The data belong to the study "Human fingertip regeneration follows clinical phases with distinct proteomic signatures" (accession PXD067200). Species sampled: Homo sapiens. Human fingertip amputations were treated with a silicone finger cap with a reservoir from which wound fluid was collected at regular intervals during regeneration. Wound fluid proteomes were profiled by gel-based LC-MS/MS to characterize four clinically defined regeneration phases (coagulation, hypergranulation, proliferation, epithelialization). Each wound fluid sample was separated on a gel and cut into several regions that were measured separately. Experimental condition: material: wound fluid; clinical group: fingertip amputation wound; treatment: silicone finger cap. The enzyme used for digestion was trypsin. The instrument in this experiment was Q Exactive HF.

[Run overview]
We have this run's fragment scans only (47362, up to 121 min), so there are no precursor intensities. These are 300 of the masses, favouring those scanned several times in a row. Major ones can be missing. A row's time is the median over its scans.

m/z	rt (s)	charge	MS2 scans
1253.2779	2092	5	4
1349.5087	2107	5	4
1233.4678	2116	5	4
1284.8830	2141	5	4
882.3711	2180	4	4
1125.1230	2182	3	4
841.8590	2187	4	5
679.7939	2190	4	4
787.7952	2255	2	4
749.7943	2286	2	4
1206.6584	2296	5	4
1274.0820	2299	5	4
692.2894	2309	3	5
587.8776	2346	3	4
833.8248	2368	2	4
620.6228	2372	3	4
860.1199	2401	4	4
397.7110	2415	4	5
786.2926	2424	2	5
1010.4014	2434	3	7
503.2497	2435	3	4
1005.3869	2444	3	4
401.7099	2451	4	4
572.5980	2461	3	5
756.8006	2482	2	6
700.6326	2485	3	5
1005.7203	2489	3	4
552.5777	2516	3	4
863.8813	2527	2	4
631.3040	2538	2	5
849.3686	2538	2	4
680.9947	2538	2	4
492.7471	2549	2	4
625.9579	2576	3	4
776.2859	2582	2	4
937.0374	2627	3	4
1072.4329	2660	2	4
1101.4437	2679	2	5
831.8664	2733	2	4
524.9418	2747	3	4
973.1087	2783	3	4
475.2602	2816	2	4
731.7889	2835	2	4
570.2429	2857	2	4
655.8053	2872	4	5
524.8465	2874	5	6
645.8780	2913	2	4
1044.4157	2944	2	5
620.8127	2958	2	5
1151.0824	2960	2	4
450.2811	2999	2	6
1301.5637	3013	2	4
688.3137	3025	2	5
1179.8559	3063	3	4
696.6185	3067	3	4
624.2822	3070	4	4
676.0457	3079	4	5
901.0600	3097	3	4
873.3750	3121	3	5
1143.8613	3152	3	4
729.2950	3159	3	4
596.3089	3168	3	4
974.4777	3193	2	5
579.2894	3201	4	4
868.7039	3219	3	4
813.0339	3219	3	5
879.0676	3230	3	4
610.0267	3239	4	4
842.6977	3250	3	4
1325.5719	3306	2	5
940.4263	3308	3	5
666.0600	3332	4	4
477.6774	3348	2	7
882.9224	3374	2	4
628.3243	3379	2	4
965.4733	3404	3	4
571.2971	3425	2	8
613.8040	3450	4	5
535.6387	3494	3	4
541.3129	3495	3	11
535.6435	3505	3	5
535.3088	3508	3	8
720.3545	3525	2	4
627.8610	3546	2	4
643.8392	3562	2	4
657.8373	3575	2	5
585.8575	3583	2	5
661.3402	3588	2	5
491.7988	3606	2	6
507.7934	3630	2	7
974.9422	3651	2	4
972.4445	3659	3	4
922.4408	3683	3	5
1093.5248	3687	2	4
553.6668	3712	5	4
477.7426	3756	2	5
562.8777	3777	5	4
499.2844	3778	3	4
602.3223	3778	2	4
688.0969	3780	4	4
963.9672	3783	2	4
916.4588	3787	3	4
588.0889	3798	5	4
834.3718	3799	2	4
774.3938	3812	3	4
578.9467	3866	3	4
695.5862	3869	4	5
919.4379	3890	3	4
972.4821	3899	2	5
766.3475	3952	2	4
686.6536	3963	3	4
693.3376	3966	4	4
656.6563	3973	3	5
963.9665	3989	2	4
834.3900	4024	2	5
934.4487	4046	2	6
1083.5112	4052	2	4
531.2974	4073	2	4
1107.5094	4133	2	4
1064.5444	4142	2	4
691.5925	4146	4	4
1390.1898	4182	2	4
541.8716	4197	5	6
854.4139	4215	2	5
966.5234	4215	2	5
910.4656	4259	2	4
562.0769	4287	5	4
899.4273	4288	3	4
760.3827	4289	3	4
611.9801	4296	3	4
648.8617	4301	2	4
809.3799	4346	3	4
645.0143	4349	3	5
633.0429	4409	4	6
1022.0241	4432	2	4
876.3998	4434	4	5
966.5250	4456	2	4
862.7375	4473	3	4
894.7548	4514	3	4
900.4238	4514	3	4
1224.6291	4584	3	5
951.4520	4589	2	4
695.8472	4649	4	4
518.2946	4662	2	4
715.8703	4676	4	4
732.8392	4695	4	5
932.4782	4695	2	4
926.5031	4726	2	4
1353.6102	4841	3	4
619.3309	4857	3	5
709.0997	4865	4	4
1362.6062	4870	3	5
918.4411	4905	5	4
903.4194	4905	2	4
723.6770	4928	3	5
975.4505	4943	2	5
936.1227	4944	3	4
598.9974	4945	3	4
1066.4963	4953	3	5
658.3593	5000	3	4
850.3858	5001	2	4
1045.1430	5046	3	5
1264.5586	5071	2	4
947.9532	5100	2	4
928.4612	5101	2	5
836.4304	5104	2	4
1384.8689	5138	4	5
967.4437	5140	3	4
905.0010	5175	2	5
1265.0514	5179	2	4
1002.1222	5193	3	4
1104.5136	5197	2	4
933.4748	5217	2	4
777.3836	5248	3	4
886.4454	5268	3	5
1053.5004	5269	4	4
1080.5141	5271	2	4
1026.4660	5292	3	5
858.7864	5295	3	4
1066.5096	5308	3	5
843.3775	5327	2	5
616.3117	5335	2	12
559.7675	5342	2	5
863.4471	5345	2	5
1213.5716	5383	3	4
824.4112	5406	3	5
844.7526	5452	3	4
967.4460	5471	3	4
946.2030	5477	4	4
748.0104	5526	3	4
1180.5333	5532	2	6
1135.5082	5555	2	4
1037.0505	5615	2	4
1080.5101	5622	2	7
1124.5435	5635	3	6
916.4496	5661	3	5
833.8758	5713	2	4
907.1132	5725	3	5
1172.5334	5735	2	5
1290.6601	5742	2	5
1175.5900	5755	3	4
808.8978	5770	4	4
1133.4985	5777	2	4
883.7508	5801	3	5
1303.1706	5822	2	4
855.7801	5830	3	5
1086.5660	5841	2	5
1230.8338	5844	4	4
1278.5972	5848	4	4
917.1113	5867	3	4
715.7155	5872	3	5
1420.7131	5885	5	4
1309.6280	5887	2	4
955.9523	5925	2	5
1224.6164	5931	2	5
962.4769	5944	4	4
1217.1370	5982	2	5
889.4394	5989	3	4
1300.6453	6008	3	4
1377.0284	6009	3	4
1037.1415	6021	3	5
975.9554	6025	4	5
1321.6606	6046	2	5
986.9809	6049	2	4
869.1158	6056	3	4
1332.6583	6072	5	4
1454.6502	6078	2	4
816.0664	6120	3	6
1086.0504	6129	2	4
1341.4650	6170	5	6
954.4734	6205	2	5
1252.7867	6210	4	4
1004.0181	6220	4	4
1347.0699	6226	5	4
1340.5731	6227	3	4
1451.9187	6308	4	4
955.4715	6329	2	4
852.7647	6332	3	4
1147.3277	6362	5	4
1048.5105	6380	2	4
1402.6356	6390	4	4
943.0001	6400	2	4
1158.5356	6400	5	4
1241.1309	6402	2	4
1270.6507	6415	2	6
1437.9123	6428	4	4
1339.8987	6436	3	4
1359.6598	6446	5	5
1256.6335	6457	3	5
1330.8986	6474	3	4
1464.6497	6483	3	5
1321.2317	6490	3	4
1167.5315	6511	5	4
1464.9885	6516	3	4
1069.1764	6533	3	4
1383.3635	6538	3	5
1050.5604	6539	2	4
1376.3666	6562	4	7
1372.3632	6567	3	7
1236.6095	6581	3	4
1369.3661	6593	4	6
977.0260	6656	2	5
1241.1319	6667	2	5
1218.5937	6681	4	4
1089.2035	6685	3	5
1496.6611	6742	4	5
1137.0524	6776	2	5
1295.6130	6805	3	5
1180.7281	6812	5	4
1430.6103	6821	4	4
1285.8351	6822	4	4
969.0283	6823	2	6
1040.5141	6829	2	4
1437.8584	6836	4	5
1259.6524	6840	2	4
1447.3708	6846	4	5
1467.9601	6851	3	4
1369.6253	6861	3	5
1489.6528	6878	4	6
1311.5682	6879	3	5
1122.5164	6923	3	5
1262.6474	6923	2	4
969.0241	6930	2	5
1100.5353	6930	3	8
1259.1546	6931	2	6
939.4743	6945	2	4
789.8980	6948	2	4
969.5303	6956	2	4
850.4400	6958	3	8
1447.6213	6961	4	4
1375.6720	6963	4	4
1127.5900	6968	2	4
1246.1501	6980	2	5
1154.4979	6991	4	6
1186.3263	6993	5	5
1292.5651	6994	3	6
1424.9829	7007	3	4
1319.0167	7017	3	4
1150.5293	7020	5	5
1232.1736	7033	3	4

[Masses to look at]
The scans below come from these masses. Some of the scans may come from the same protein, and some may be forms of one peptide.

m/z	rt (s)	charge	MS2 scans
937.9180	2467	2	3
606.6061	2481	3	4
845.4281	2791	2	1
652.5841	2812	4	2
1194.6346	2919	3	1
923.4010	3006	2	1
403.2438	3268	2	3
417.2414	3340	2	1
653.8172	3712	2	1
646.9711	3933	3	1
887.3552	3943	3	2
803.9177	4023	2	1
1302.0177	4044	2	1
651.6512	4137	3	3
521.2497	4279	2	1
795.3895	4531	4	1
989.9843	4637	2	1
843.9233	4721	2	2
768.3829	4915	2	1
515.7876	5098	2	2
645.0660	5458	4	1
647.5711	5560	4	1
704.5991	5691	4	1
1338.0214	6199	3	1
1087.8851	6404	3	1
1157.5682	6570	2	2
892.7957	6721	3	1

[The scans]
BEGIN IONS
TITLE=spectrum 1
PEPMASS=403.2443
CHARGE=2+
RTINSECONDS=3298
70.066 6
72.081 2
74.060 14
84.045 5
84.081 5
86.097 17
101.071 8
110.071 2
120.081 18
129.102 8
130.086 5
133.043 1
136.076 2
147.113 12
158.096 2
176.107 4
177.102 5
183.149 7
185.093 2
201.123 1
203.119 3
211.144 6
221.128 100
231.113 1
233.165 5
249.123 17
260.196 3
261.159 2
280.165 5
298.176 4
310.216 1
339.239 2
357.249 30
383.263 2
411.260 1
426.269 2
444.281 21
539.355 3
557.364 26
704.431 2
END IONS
Peptide candidates:
* TFISPIK (firm)
From: Complement C3 (C3, P01024)
Peak identities: 147.113 = y1 | 260.196 = y2 | 357.249 = y3 | 444.281 = y4 | 557.364 = y5 | 704.431 = y6 | 249.123 = b2 | 129.102 = y1-18 | 130.086 = y1-17 | 339.239 = y3-18 | 426.269 = y4-18 | 539.355 = y5-18 | 231.113 = b2-18 | 74.060 = a1 | 221.128 = a2 | 183.149 = int. PI-28 | 185.093 = int. SP | 201.123 = int. IS | 211.144 = int. PI | 233.165 = int. FI-28 | 261.159 = int. FI | 280.165 = int. ISP-18 | 298.176 = int. ISP | 411.260 = int. ISPI | 70.066 = imm P | 84.081 = imm K-17 | 86.097 = imm L/I | 120.081 = imm F

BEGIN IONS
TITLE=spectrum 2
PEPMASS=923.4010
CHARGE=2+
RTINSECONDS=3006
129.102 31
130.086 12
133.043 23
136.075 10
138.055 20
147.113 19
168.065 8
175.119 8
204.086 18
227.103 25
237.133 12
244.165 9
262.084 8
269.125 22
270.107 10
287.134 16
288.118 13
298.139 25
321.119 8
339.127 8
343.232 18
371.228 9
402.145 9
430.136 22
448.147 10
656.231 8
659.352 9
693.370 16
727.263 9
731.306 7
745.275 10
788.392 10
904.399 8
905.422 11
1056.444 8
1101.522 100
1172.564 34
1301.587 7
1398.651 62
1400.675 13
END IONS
Peptide candidates:
* EGTC(cam)PEAPTDEC(cam)K(fo)PVK (good)
From: Serotransferrin (TF, P02787)
Peak identities: 147.113 = y1 | 343.232 = y3 | 659.352 = y5 | 788.392 = y6 | 1101.522 = y9 | 1172.564 = y10 | 1301.587 = y11 | 1398.651 = y12 | 288.118 = b3 | 448.147 = b4 | 745.275 = b7 | 129.102 = y1-18 | 130.086 = y1-17 | 270.107 = b3-18 | 430.136 = b4-18 | 656.231 = b6-18 | 727.263 = b7-18 | 227.103 = int. PE | 262.084 = int. TC(cam) | 298.139 = int. PEA | 133.043 = imm C(cam)

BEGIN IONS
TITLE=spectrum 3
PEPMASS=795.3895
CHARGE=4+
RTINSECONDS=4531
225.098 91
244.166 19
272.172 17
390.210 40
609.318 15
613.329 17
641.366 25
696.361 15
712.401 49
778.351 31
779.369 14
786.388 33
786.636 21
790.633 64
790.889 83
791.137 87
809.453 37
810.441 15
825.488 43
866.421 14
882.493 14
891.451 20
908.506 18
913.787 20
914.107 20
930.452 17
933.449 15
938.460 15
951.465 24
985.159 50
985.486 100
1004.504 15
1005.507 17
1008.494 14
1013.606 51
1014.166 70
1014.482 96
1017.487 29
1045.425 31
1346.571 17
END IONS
Peptide candidates: unidentified

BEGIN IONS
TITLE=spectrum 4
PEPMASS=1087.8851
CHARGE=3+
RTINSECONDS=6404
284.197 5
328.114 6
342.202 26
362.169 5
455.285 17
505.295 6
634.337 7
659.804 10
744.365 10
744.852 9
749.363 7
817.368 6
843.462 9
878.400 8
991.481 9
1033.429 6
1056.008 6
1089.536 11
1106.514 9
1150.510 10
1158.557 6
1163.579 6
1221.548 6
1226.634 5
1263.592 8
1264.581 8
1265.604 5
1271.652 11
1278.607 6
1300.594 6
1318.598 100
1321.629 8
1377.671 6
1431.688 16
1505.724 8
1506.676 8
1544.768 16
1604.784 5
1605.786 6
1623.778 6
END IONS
Peptide candidates:
* VLELPYQGEELSM(ox)VILLPDDIEDESTGLK (firm)
From: Leukocyte elastase inhibitor (SERPINB1, P30740)
Peak identities: 505.295 = y5 | 634.337 = y6 | 749.363 = y7 | 878.400 = y8 | 991.481 = y9 | 1106.514 = y10 | 1221.548 = y11 | 1318.598 = y12 | 659.804 = y12^2 | 1431.688 = y13 | 1544.768 = y14 | 342.202 = b3 | 455.285 = b4 | 843.462 = b7 | 1158.557 = b10 | 1271.652 = b11 | 1505.724 = b13 | 1604.784 = b14 | 1300.594 = y12-18 | 1265.604 = y23-17^2 | 328.114 = int. PDD | 1605.786 = b14 iso1

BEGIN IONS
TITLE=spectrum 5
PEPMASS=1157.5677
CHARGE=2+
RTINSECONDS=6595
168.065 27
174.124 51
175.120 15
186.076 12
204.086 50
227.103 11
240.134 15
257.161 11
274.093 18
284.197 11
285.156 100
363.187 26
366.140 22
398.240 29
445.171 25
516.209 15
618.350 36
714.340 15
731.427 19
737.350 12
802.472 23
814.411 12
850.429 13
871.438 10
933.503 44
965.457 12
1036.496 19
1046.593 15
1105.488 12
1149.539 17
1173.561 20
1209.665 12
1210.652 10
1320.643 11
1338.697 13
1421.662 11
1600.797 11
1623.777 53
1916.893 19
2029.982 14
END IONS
Peptide candidates:
* (cam)-VQLSNDFDEYIMAIEQTIK (fair)
From: Complement C3 (C3, P01024), if the peptide is right
Peak identities: 618.350 = y5 | 731.427 = y6 | 802.472 = y7 | 933.503 = y8 | 1046.593 = y9 | 1209.665 = y10 | 1338.697 = y11 | 1600.797 = y13 | 1916.893 = y16 | 2029.982 = y17 | 285.156 = b2 | 398.240 = b3 | 714.340 = b6 | 1105.488 = b9 | 257.161 = a2

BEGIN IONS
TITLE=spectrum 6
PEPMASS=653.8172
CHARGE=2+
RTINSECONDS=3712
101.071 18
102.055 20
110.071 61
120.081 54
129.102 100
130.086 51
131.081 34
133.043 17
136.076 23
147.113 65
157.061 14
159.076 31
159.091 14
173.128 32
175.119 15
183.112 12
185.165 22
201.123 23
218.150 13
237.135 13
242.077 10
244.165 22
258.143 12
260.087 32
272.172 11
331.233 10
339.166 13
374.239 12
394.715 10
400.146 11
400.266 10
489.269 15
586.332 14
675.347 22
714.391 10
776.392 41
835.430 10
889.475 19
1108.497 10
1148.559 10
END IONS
Peptide candidates:
* SASD(cam)LTWDNLK (fair)
From: Serotransferrin (TF, P02787), if the peptide is right
Peak identities: 147.113 = y1 | 374.239 = y3 | 489.269 = y4 | 675.347 = y5 | 776.392 = y6 | 889.475 = y7 | 1148.559 = y9 | 159.076 = b2 | 129.102 = y1-18 | 130.086 = y1-17 | 400.146 = b4-18 | 131.081 = a2 | 159.091 = imm W

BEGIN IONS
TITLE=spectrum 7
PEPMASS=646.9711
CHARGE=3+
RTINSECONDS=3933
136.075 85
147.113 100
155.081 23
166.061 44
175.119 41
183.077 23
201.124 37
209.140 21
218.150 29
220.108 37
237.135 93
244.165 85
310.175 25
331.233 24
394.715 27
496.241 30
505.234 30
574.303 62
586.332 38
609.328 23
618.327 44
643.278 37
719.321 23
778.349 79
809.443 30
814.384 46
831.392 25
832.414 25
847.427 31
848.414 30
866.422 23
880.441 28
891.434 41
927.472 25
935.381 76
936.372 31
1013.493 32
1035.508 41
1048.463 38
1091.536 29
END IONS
Peptide candidates:
* AD(cam)RDQYELLC(cam)LDNTR (tentative)
* (cam)-ADRDQYELLC(cam)LDNTR (speculative)
* ADRD(cam)QYELLC(cam)LDNTR (speculative)
Positional isomers that this scan does not fully resolve.
From: Serotransferrin (TF, P02787), if the peptide is right
Peak identities, taking the likeliest candidate: 175.119 = y1 | 505.234 = y4 | 618.327 = y5 | 778.349 = y6 | 891.434 = y7 | 848.414 = y13^2 | 643.278 = b5 | 935.381 = b7 | 1048.463 = b8 | 136.075 = imm Y

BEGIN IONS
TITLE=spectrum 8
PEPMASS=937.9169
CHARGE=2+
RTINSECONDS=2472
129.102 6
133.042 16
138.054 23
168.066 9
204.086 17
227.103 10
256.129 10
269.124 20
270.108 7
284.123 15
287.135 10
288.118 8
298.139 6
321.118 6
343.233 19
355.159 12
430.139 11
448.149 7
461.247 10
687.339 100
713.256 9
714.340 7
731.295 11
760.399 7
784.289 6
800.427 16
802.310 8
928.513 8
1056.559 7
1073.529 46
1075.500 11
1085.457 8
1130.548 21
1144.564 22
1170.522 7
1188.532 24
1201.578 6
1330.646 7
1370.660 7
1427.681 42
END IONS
Peptide candidates:
* EGTC(cam)PE(cam)APTDEC(cam)KPVK (tentative)
From: Serotransferrin (TF, P02787), if the peptide is right
Peak identities: 343.233 = y3 | 760.399 = y6 | 1073.529 = y9 | 1144.564 = y10 | 1427.681 = y12 | 714.340 = y12^2 | 288.118 = b3 | 448.149 = b4 | 802.310 = b7 | 129.102 = y1-18 | 270.108 = b3-18 | 430.139 = b4-18 | 713.256 = b6-18 | 784.289 = b7-18 | 355.159 = int. PE(cam)A | 133.042 = imm C(cam)

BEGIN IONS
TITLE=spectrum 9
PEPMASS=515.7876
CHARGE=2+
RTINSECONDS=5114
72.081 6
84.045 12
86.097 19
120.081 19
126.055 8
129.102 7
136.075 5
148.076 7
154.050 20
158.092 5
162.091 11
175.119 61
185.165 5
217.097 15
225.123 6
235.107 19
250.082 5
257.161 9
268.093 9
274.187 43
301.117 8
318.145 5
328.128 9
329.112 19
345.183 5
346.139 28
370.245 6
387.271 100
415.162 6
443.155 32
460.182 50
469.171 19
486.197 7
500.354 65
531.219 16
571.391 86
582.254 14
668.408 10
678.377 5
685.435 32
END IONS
Peptide candidates:
* (ac)-TSYHLVLR (speculative)
From: Leukemia inhibitory factor receptor (LIFR, P42702), if the peptide is right
Peak identities: 175.119 = y1 | 387.271 = y3 | 500.354 = y4 | 531.219 = b4 | 158.092 = y1-17 | 370.245 = y3-17 | 72.081 = imm V | 86.097 = imm L/I | 136.075 = imm Y

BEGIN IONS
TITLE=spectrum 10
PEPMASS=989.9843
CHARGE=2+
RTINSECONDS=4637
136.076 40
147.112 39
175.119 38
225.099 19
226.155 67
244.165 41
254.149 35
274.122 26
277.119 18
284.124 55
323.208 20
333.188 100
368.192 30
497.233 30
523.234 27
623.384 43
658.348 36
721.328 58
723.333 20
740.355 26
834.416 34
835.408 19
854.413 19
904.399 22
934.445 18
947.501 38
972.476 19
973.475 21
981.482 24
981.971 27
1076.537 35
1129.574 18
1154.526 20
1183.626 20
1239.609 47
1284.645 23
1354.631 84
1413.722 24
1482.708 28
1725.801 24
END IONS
Peptide candidates:
* (+26)-NLNEKDYELLC(cam)LDGTR (good)
From: Serotransferrin (TF, P02787)
Peak identities: 175.119 = y1 | 333.188 = y3 | 721.328 = y6 | 834.416 = y7 | 947.501 = y8 | 1076.537 = y9 | 1239.609 = y10 | 1354.631 = y11 | 1482.708 = y12 | 1725.801 = y14 | 254.149 = b2 | 368.192 = b3 | 497.233 = b4 | 740.355 = b6 | 854.413 = y14-18^2 | 723.333 = b6-17 | 226.155 = a2 | 981.482 = parent-17^2 | 274.122 = int. LC(cam) | 136.076 = imm Y

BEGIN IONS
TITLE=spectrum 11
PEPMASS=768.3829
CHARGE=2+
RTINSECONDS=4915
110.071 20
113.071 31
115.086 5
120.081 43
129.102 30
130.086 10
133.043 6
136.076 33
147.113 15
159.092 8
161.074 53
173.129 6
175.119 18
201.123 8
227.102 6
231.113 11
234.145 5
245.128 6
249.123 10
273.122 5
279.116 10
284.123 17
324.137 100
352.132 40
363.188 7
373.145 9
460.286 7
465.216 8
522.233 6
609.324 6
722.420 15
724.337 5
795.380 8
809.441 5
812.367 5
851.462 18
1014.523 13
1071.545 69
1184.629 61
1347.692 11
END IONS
Peptide candidates:
* (cam)-MYLGYEYVTAIR (tentative)
* M(cam)YLGYEYVTAIR (tentative)
Positional isomers that this scan does not fully resolve.
From: Serotransferrin (TF, P02787)
Peak identities, taking the likeliest candidate: 175.119 = y1 | 460.286 = y4 | 722.420 = y6 | 851.462 = y7 | 1014.523 = y8 | 1071.545 = y9 | 1184.629 = y10 | 1347.692 = y11 | 352.132 = b2 | 465.216 = b3 | 522.233 = b4 | 161.074 = a1 | 324.137 = a2 | 173.129 = int. VT-28 | 201.123 = int. VT | 136.076 = imm Y

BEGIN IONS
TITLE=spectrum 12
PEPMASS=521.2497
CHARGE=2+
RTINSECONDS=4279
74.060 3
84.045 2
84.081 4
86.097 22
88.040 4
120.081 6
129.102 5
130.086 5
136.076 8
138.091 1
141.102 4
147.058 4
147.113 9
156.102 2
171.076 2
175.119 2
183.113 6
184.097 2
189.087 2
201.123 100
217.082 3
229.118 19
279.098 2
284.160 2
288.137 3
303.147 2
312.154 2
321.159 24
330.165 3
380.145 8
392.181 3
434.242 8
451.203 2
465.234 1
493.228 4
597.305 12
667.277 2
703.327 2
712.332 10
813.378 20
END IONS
Peptide candidates:
* S(fo)LYESWTK (tentative)
* (fo)-SLYESWTK (speculative)
Positional isomers that this scan does not fully resolve.
From: Putative N-acetylated-alpha-linked acidic dipeptidase (FOLH1B, Q9HBA9) (or a close relative)
Peak identities, taking the likeliest candidate: 147.113 = y1 | 434.242 = y3 | 813.378 = y6 | 229.118 = b2 | 392.181 = b3 | 129.102 = y1-18 | 130.086 = y1-17 | 88.040 = a1 | 201.123 = a2 | 189.087 = int. ES-28 | 217.082 = int. ES | 380.145 = int. YES | 493.228 = int. LYES | 74.060 = imm T | 84.045 = imm E-18 | 84.081 = imm K-17 | 86.097 = imm L/I | 136.076 = imm Y

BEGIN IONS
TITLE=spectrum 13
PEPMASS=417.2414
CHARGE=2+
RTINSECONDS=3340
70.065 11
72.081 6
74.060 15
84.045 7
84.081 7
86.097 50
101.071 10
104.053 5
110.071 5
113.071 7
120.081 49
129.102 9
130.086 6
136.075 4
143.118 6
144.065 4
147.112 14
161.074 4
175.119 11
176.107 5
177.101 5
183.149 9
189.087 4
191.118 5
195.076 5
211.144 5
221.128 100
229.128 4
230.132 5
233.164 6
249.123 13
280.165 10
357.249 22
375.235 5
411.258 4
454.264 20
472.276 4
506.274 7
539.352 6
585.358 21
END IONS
Relative to scan 1, the neutral mass is about 27.99 Da heavier. The peaks in common include scan 1's b2, y1 and y3. Moved by the same mass: that scan's y4 to 472.276, y5 to 585.358.
Peptide candidates:
* TFIS(fo)PIK (good)
From: Complement C3 (C3, P01024)
Peak identities: 147.112 = y1 | 357.249 = y3 | 472.276 = y4 | 585.358 = y5 | 249.123 = b2 | 129.102 = y1-18 | 130.086 = y1-17 | 454.264 = y4-18 | 74.060 = a1 | 221.128 = a2 | 183.149 = int. PI-28 | 211.144 = int. PI | 70.065 = imm P | 84.081 = imm K-17 | 86.097 = imm L/I | 120.081 = imm F

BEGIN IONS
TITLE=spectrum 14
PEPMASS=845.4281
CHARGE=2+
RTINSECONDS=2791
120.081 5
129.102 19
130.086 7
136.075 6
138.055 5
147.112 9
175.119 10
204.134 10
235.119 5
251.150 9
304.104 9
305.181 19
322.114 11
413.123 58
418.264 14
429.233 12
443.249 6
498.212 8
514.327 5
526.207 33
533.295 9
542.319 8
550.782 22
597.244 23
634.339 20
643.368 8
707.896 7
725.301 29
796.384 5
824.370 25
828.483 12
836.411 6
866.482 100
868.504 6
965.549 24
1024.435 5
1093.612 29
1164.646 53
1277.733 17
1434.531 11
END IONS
Peptide candidates:
* DC(cam)HLAQVPSHTVVAR (firm)
From: Serotransferrin (TF, P02787)
Peak identities: 175.119 = y1 | 866.482 = y8 | 965.549 = y9 | 1093.612 = y10 | 1164.646 = y11 | 1277.733 = y12 | 707.896 = y13^2 | 413.123 = b3 | 526.207 = b4 | 597.244 = b5 | 725.301 = b6 | 824.370 = b7 | 498.212 = a4 | 251.150 = int. HL

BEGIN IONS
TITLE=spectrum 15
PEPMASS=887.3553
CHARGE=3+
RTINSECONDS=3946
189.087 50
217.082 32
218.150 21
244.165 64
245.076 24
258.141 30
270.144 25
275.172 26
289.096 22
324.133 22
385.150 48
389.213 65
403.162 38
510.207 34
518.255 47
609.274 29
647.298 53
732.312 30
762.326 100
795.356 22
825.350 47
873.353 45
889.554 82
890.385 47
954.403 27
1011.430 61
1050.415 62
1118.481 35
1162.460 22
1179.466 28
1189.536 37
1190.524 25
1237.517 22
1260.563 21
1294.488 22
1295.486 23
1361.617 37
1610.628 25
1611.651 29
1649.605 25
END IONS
Peptide candidates:
* DTWVEH(cam)WPEEDEC(cam)QDEENQK (tentative)
* DTWVE(cam)HWPEEDEC(cam)QDEENQK (speculative)
Positional isomers that this scan does not fully resolve.
From: Complement C3 (C3, P01024), if the peptide is right
Peak identities, taking the likeliest candidate: 275.172 = y2 | 389.213 = y3 | 518.255 = y4 | 647.298 = y5 | 762.326 = y6 | 890.385 = y7 | 1050.415 = y8 | 1179.466 = y9 | 1294.488 = y10 | 1649.605 = y13 | 217.082 = b2 | 403.162 = b3 | 825.350 = b6 | 1011.430 = b7 | 1237.517 = b9 | 1610.628 = b12 | 258.141 = y2-17 | 873.353 = y7-17 | 385.150 = b3-18 | 189.087 = a2 | 245.076 = int. ED | 289.096 = int. C(cam)Q | 510.207 = int. EH(cam)W | 609.274 = int. WVEH(cam) | 1295.486 = y10 iso1

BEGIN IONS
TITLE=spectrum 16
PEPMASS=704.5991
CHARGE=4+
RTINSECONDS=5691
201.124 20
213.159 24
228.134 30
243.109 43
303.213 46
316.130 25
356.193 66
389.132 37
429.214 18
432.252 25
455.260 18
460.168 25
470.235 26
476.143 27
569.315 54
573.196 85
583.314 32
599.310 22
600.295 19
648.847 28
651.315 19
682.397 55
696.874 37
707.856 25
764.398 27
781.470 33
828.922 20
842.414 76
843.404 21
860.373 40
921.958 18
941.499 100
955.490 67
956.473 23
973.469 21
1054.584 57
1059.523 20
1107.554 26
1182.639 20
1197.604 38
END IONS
Peptide candidates:
* (+26)-SM(ox)GGKEDLIWELLNQAQEHFGKDK (speculative)
From: Serotransferrin (TF, P02787), if the peptide is right
Peak identities: 1059.523 = y9 | 651.315 = y11^2 | 707.856 = y12^2 | 764.398 = y13^2 | 828.922 = y14^2 | 921.958 = y15^2 | 860.373 = b8 | 973.469 = b9 | 842.414 = y7-18 | 843.404 = y7-17 | 243.109 = b5-18^2 | 356.193 = int. LNQ | 429.214 = int. IWE

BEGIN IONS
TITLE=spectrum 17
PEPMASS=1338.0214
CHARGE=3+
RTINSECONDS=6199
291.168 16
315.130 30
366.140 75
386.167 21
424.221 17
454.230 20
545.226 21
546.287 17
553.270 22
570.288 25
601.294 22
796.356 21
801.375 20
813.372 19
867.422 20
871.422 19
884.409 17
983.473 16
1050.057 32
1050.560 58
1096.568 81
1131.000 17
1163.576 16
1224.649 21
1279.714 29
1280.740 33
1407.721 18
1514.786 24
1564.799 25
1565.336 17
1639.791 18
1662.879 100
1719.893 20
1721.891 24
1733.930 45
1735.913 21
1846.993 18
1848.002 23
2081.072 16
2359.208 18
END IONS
Peptide candidates: no confident match

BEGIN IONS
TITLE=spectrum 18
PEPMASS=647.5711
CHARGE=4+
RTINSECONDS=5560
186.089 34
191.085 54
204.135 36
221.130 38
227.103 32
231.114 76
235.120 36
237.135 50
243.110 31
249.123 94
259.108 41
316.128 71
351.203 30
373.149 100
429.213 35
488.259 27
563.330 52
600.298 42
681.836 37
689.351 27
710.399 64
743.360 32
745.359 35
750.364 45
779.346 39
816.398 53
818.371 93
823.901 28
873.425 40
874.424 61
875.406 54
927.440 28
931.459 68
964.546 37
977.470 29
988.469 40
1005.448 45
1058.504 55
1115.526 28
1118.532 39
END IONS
Peptide candidates:
* SMGGKEDLIWE(cam)LLNQAQEHFGK (speculative)
* (cam)-SMGGKEDLIWELLNQAQEHFGK (speculative)
Positional isomers that this scan does not fully resolve.
From: Serotransferrin (TF, P02787), if the peptide is right
Peak identities, taking the likeliest candidate: 204.135 = y2 | 351.203 = y3 | 488.259 = y4 | 745.359 = y6 | 249.123 = y6^3 | 816.398 = y7 | 1058.504 = y9 | 231.114 = b5^2 | 818.371 = b8 | 931.459 = b9 | 927.440 = y8-17 | 977.470 = b17-17^2 | 191.085 = a2

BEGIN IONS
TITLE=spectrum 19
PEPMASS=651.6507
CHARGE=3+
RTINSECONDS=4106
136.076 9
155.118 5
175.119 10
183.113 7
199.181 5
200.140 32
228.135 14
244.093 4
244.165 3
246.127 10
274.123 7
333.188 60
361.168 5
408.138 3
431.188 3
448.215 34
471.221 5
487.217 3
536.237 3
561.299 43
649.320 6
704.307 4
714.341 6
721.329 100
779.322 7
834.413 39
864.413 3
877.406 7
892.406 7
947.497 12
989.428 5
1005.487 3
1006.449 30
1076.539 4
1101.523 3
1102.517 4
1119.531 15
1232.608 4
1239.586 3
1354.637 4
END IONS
Against scan 10, the neutral mass is about 26.02 Da lighter. Recurring here: scan 10's y1, y3, y6, y7, y8, y9 and y11. Moved by the same mass: scan 10's b4 to 471.221, b6 to 714.341.
Peptide candidates:
* NLNEKDYELLC(cam)LDGTR (firm)
From: Serotransferrin (TF, P02787)
Peak identities: 175.119 = y1 | 333.188 = y3 | 448.215 = y4 | 561.299 = y5 | 721.329 = y6 | 361.168 = y6^2 | 834.413 = y7 | 947.497 = y8 | 1076.539 = y9 | 1354.637 = y11 | 228.135 = b2 | 471.221 = b4 | 714.341 = b6 | 877.406 = b7 | 1006.449 = b8 | 1119.531 = b9 | 1232.608 = b10 | 431.188 = y4-17 | 704.307 = y6-17 | 989.428 = b8-17 | 1101.523 = b9-18 | 200.140 = a2 | 244.093 = int. NE | 246.127 = int. LC(cam)-28 | 274.123 = int. LC(cam) | 408.138 = int. DYE | 487.217 = int. NEKD | 536.237 = int. EKDY | 136.076 = imm Y

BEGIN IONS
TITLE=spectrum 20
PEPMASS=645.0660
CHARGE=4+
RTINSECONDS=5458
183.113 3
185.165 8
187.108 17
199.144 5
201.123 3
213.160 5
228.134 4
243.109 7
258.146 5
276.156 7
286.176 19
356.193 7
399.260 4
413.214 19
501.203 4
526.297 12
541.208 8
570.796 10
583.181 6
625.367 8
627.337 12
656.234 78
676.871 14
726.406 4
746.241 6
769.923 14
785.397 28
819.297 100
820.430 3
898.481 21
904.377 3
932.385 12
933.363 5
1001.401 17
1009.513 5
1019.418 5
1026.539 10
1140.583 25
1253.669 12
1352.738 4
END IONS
Peptide candidates: no reliable match

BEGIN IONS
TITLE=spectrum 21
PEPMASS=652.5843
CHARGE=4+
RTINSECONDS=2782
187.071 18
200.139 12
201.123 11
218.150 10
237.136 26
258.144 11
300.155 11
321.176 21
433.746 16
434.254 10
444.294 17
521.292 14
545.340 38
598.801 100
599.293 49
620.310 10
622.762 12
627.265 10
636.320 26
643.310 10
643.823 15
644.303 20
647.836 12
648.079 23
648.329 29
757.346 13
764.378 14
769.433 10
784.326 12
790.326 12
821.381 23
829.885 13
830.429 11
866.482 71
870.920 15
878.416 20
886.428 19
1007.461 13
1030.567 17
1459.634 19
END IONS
Peptide candidates:
* KPVDEYK(cm)DC(cam)HLAQVPSHTVVAR (speculative)
* K(cm)PVDEYKDC(cam)HLAQVPSHTVVAR (speculative)
Positional isomers that this scan does not fully resolve.
From: Serotransferrin (TF, P02787), if the peptide is right
Peak identities, taking the likeliest candidate: 444.294 = y4 | 545.340 = y5 | 769.433 = y7 | 866.482 = y8 | 433.746 = y8^2 | 648.079 = parent-18^4 | 648.329 = parent-17^4

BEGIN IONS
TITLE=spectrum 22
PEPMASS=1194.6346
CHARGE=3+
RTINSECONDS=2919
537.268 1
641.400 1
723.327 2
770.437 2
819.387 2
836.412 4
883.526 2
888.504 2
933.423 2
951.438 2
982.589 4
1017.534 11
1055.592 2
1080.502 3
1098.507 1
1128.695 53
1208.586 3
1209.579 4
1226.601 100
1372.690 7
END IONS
Peptide candidates: no confident match

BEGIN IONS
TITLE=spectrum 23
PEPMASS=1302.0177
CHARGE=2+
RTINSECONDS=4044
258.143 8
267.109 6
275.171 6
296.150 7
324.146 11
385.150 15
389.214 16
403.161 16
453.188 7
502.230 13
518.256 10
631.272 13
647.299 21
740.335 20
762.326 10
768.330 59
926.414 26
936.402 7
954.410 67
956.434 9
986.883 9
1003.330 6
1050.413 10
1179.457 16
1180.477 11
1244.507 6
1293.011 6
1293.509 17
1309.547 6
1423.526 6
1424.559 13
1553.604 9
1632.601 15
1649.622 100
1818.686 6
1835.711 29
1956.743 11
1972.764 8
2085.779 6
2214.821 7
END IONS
Peptide candidates:
* DTWVEHWPEEDEC(cam)QDEENQK (firm)
From: Complement C3 (C3, P01024)
Peak identities: 275.171 = y2 | 389.214 = y3 | 518.256 = y4 | 647.299 = y5 | 762.326 = y6 | 1050.413 = y8 | 1179.457 = y9 | 1423.526 = y11 | 1649.622 = y13 | 1835.711 = y14 | 1972.764 = y15 | 986.883 = y15^2 | 1244.507 = y19^2 | 403.161 = b3 | 502.230 = b4 | 631.272 = b5 | 768.330 = b6 | 954.410 = b7 | 1309.547 = b10 | 1553.604 = b12 | 1956.743 = b15 | 2085.779 = b16 | 2214.821 = b17 | 258.143 = y2-17 | 1632.601 = y13-17 | 1818.686 = y14-17 | 385.150 = b3-18 | 936.402 = b7-18 | 740.335 = a6 | 926.414 = a7 | 1293.011 = parent-18^2 | 1293.509 = parent-17^2 | 267.109 = int. EH | 296.150 = int. HW-28 | 324.146 = int. HW | 453.188 = int. EHW

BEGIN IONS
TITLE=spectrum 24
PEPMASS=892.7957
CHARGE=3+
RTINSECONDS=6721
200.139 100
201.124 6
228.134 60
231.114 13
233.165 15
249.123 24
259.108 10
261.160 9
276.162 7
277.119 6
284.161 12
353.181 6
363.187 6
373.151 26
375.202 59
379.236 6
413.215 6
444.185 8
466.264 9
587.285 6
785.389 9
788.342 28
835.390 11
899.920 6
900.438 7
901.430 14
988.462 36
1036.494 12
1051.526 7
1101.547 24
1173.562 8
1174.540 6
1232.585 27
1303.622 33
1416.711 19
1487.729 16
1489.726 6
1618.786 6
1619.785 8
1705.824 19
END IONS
Peptide candidates:
* NIFISPVSISMALAMLSLGTC(cam)GHTR (firm)
From: Corticosteroid-binding globulin (SERPINA6, P08185)
Peak identities: 788.342 = y7 | 901.430 = y8 | 988.462 = y9 | 1101.547 = y10 | 1232.585 = y11 | 1303.622 = y12 | 1416.711 = y13 | 1618.786 = y15 | 1705.824 = y16 | 1051.526 = y20^2 | 228.134 = b2 | 375.202 = b3 | 200.139 = a2 | 201.124 = int. IS | 233.165 = int. IF-28 | 261.160 = int. IF | 284.161 = int. SPV | 1619.785 = y15 iso1

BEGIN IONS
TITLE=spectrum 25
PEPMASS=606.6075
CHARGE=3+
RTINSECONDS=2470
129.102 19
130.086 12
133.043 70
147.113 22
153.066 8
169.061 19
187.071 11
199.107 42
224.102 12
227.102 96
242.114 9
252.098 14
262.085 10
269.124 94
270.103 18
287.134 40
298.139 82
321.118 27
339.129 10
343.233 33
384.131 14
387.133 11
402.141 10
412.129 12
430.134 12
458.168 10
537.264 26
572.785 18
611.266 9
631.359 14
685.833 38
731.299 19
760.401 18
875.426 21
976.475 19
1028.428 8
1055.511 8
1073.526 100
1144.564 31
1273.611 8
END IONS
Against scan 2, the neutral mass is about 27.99 Da lighter. The peaks in common include scan 2's y1 and y3. Shifted by that mass: scan 2's y5 to 631.359, y6 to 760.401, y9 to 1073.526, y10 to 1144.564, y11 to 1273.611.
Peptide candidates:
* EGTC(cam)PEAPTDEC(cam)KPVK (firm)
From: Serotransferrin (TF, P02787)
Peak identities: 147.113 = y1 | 343.233 = y3 | 631.359 = y5 | 760.401 = y6 | 875.426 = y7 | 976.475 = y8 | 1073.526 = y9 | 537.264 = y9^2 | 1144.564 = y10 | 572.785 = y10^2 | 1273.611 = y11 | 685.833 = y12^2 | 187.071 = b2 | 129.102 = y1-18 | 130.086 = y1-17 | 1055.511 = y9-18 | 169.061 = b2-18 | 430.134 = b4-18 | 298.139 = int. PEA | 387.133 = int. C(cam)PE | 458.168 = int. C(cam)PEA | 611.266 = int. PEAPTD | 731.299 = int. PTDEC(cam)K | 133.043 = imm C(cam)

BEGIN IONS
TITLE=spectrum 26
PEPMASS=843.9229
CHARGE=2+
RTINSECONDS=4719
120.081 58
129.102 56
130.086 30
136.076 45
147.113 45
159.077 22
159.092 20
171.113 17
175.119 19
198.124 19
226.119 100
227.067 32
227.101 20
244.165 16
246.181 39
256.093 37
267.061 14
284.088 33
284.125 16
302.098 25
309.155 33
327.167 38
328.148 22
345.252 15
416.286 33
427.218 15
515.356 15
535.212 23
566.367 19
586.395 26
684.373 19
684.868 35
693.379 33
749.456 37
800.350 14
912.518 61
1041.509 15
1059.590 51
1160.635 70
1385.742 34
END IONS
Peptide candidates:
* ED(cam)PQTFYYAVAVVK (speculative)
* E(cam)DPQTFYYAVAVVK (speculative)
* (cam)-EDPQTFYYAVAVVK (speculative)
Positional isomers that this scan does not fully resolve.
From: Serotransferrin (TF, P02787), if the peptide is right
Peak identities, taking the likeliest candidate: 147.113 = y1 | 246.181 = y2 | 345.252 = y3 | 416.286 = y4 | 515.356 = y5 | 586.395 = y6 | 749.456 = y7 | 912.518 = y8 | 1059.590 = y9 | 1160.635 = y10 | 1385.742 = y12 | 693.379 = y12^2 | 302.098 = b2 | 129.102 = y1-18 | 130.086 = y1-17 | 684.373 = y12-18^2 | 684.868 = y12-17^2 | 284.088 = b2-18 | 171.113 = int. AV | 198.124 = int. PQ-28 | 226.119 = int. PQ | 309.155 = int. PQT-18 | 327.167 = int. PQT | 120.081 = imm F | 136.076 = imm Y

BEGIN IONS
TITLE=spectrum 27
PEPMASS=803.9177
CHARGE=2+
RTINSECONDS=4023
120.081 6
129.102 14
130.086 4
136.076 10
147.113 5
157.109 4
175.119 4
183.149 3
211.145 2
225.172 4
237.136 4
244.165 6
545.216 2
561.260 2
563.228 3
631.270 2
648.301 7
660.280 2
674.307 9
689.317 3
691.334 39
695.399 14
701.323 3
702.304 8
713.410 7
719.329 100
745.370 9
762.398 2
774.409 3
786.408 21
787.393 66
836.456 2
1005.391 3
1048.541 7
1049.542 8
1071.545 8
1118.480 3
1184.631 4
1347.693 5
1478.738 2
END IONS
Peptide candidates:
* KMYLGYEYVTAIR (good)
From: Serotransferrin (TF, P02787)
Peak identities: 175.119 = y1 | 1071.545 = y9 | 1184.631 = y10 | 1347.693 = y11 | 1478.738 = y12 | 157.109 = y1-18 | 136.076 = imm Y

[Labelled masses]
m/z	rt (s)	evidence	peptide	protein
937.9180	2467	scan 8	EGTC(cam)PE(cam)APTDEC(cam)KPVK (only a guess)	TF, if the peptide is right
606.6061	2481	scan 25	EGTC(cam)PEAPTDEC(cam)KPVK	TF
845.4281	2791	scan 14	DC(cam)HLAQVPSHTVVAR	TF
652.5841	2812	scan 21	KPVDEYK(cm)DC(cam)HLAQVPSHTVVAR (only a guess)	TF, if the peptide is right
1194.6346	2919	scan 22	not assigned	-
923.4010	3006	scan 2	EGTC(cam)PEAPTDEC(cam)K(fo)PVK	TF
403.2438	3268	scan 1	TFISPIK	C3
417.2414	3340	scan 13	TFIS(fo)PIK	C3
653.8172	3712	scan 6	SASD(cam)LTWDNLK (uncertain)	TF, if the peptide is right
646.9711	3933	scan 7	AD(cam)RDQYELLC(cam)LDNTR (only a guess)	TF, if the peptide is right
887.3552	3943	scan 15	DTWVEH(cam)WPEEDEC(cam)QDEENQK (only a guess)	C3, if the peptide is right
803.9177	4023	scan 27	KMYLGYEYVTAIR	TF
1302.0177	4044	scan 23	DTWVEHWPEEDEC(cam)QDEENQK	C3
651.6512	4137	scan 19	NLNEKDYELLC(cam)LDGTR	TF
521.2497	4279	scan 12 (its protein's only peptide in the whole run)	S(fo)LYESWTK (site uncertain)	FOLH1B (or a close relative) (rests on one peptide)
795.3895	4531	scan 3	not assigned	-
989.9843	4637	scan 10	(+26)-NLNEKDYELLC(cam)LDGTR	TF
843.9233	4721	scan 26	ED(cam)PQTFYYAVAVVK (only a guess)	TF, if the peptide is right
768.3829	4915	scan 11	(cam)-MYLGYEYVTAIR (site uncertain)	TF
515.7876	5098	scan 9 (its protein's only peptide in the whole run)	(ac)-TSYHLVLR (only a guess)	LIFR, if the peptide is right (rests on one peptide)
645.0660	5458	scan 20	not assigned	-
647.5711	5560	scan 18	SMGGKEDLIWE(cam)LLNQAQEHFGK (only a guess)	TF, if the peptide is right
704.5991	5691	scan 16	(+26)-SM(ox)GGKEDLIWELLNQAQEHFGKDK (only a guess)	TF, if the peptide is right
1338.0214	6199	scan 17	not assigned	-
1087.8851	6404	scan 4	VLELPYQGEELSM(ox)VILLPDDIEDESTGLK	SERPINB1
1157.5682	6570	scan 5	(cam)-VQLSNDFDEYIMAIEQTIK (uncertain)	C3, if the peptide is right
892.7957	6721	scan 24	NIFISPVSISMALAMLSLGTC(cam)GHTR	SERPINA6

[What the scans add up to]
- Scans 1, 13 and 23: 2 peptides of Complement C3 (C3, P01024). These scans cover residues 1583-1589 and 1625-1644 of its 1663 residues. Scans 5 and 15 may belong here too.
- Scans 2, 10, 11, 14, 19, 25 and 27: 5 peptides of Serotransferrin (TF, P02787). These scans cover residues 259-273, 331-343, 347-362 and 572-587 of its 698 residues. Scans 6, 7, 8, 16, 18, 21 and 26 may belong here too.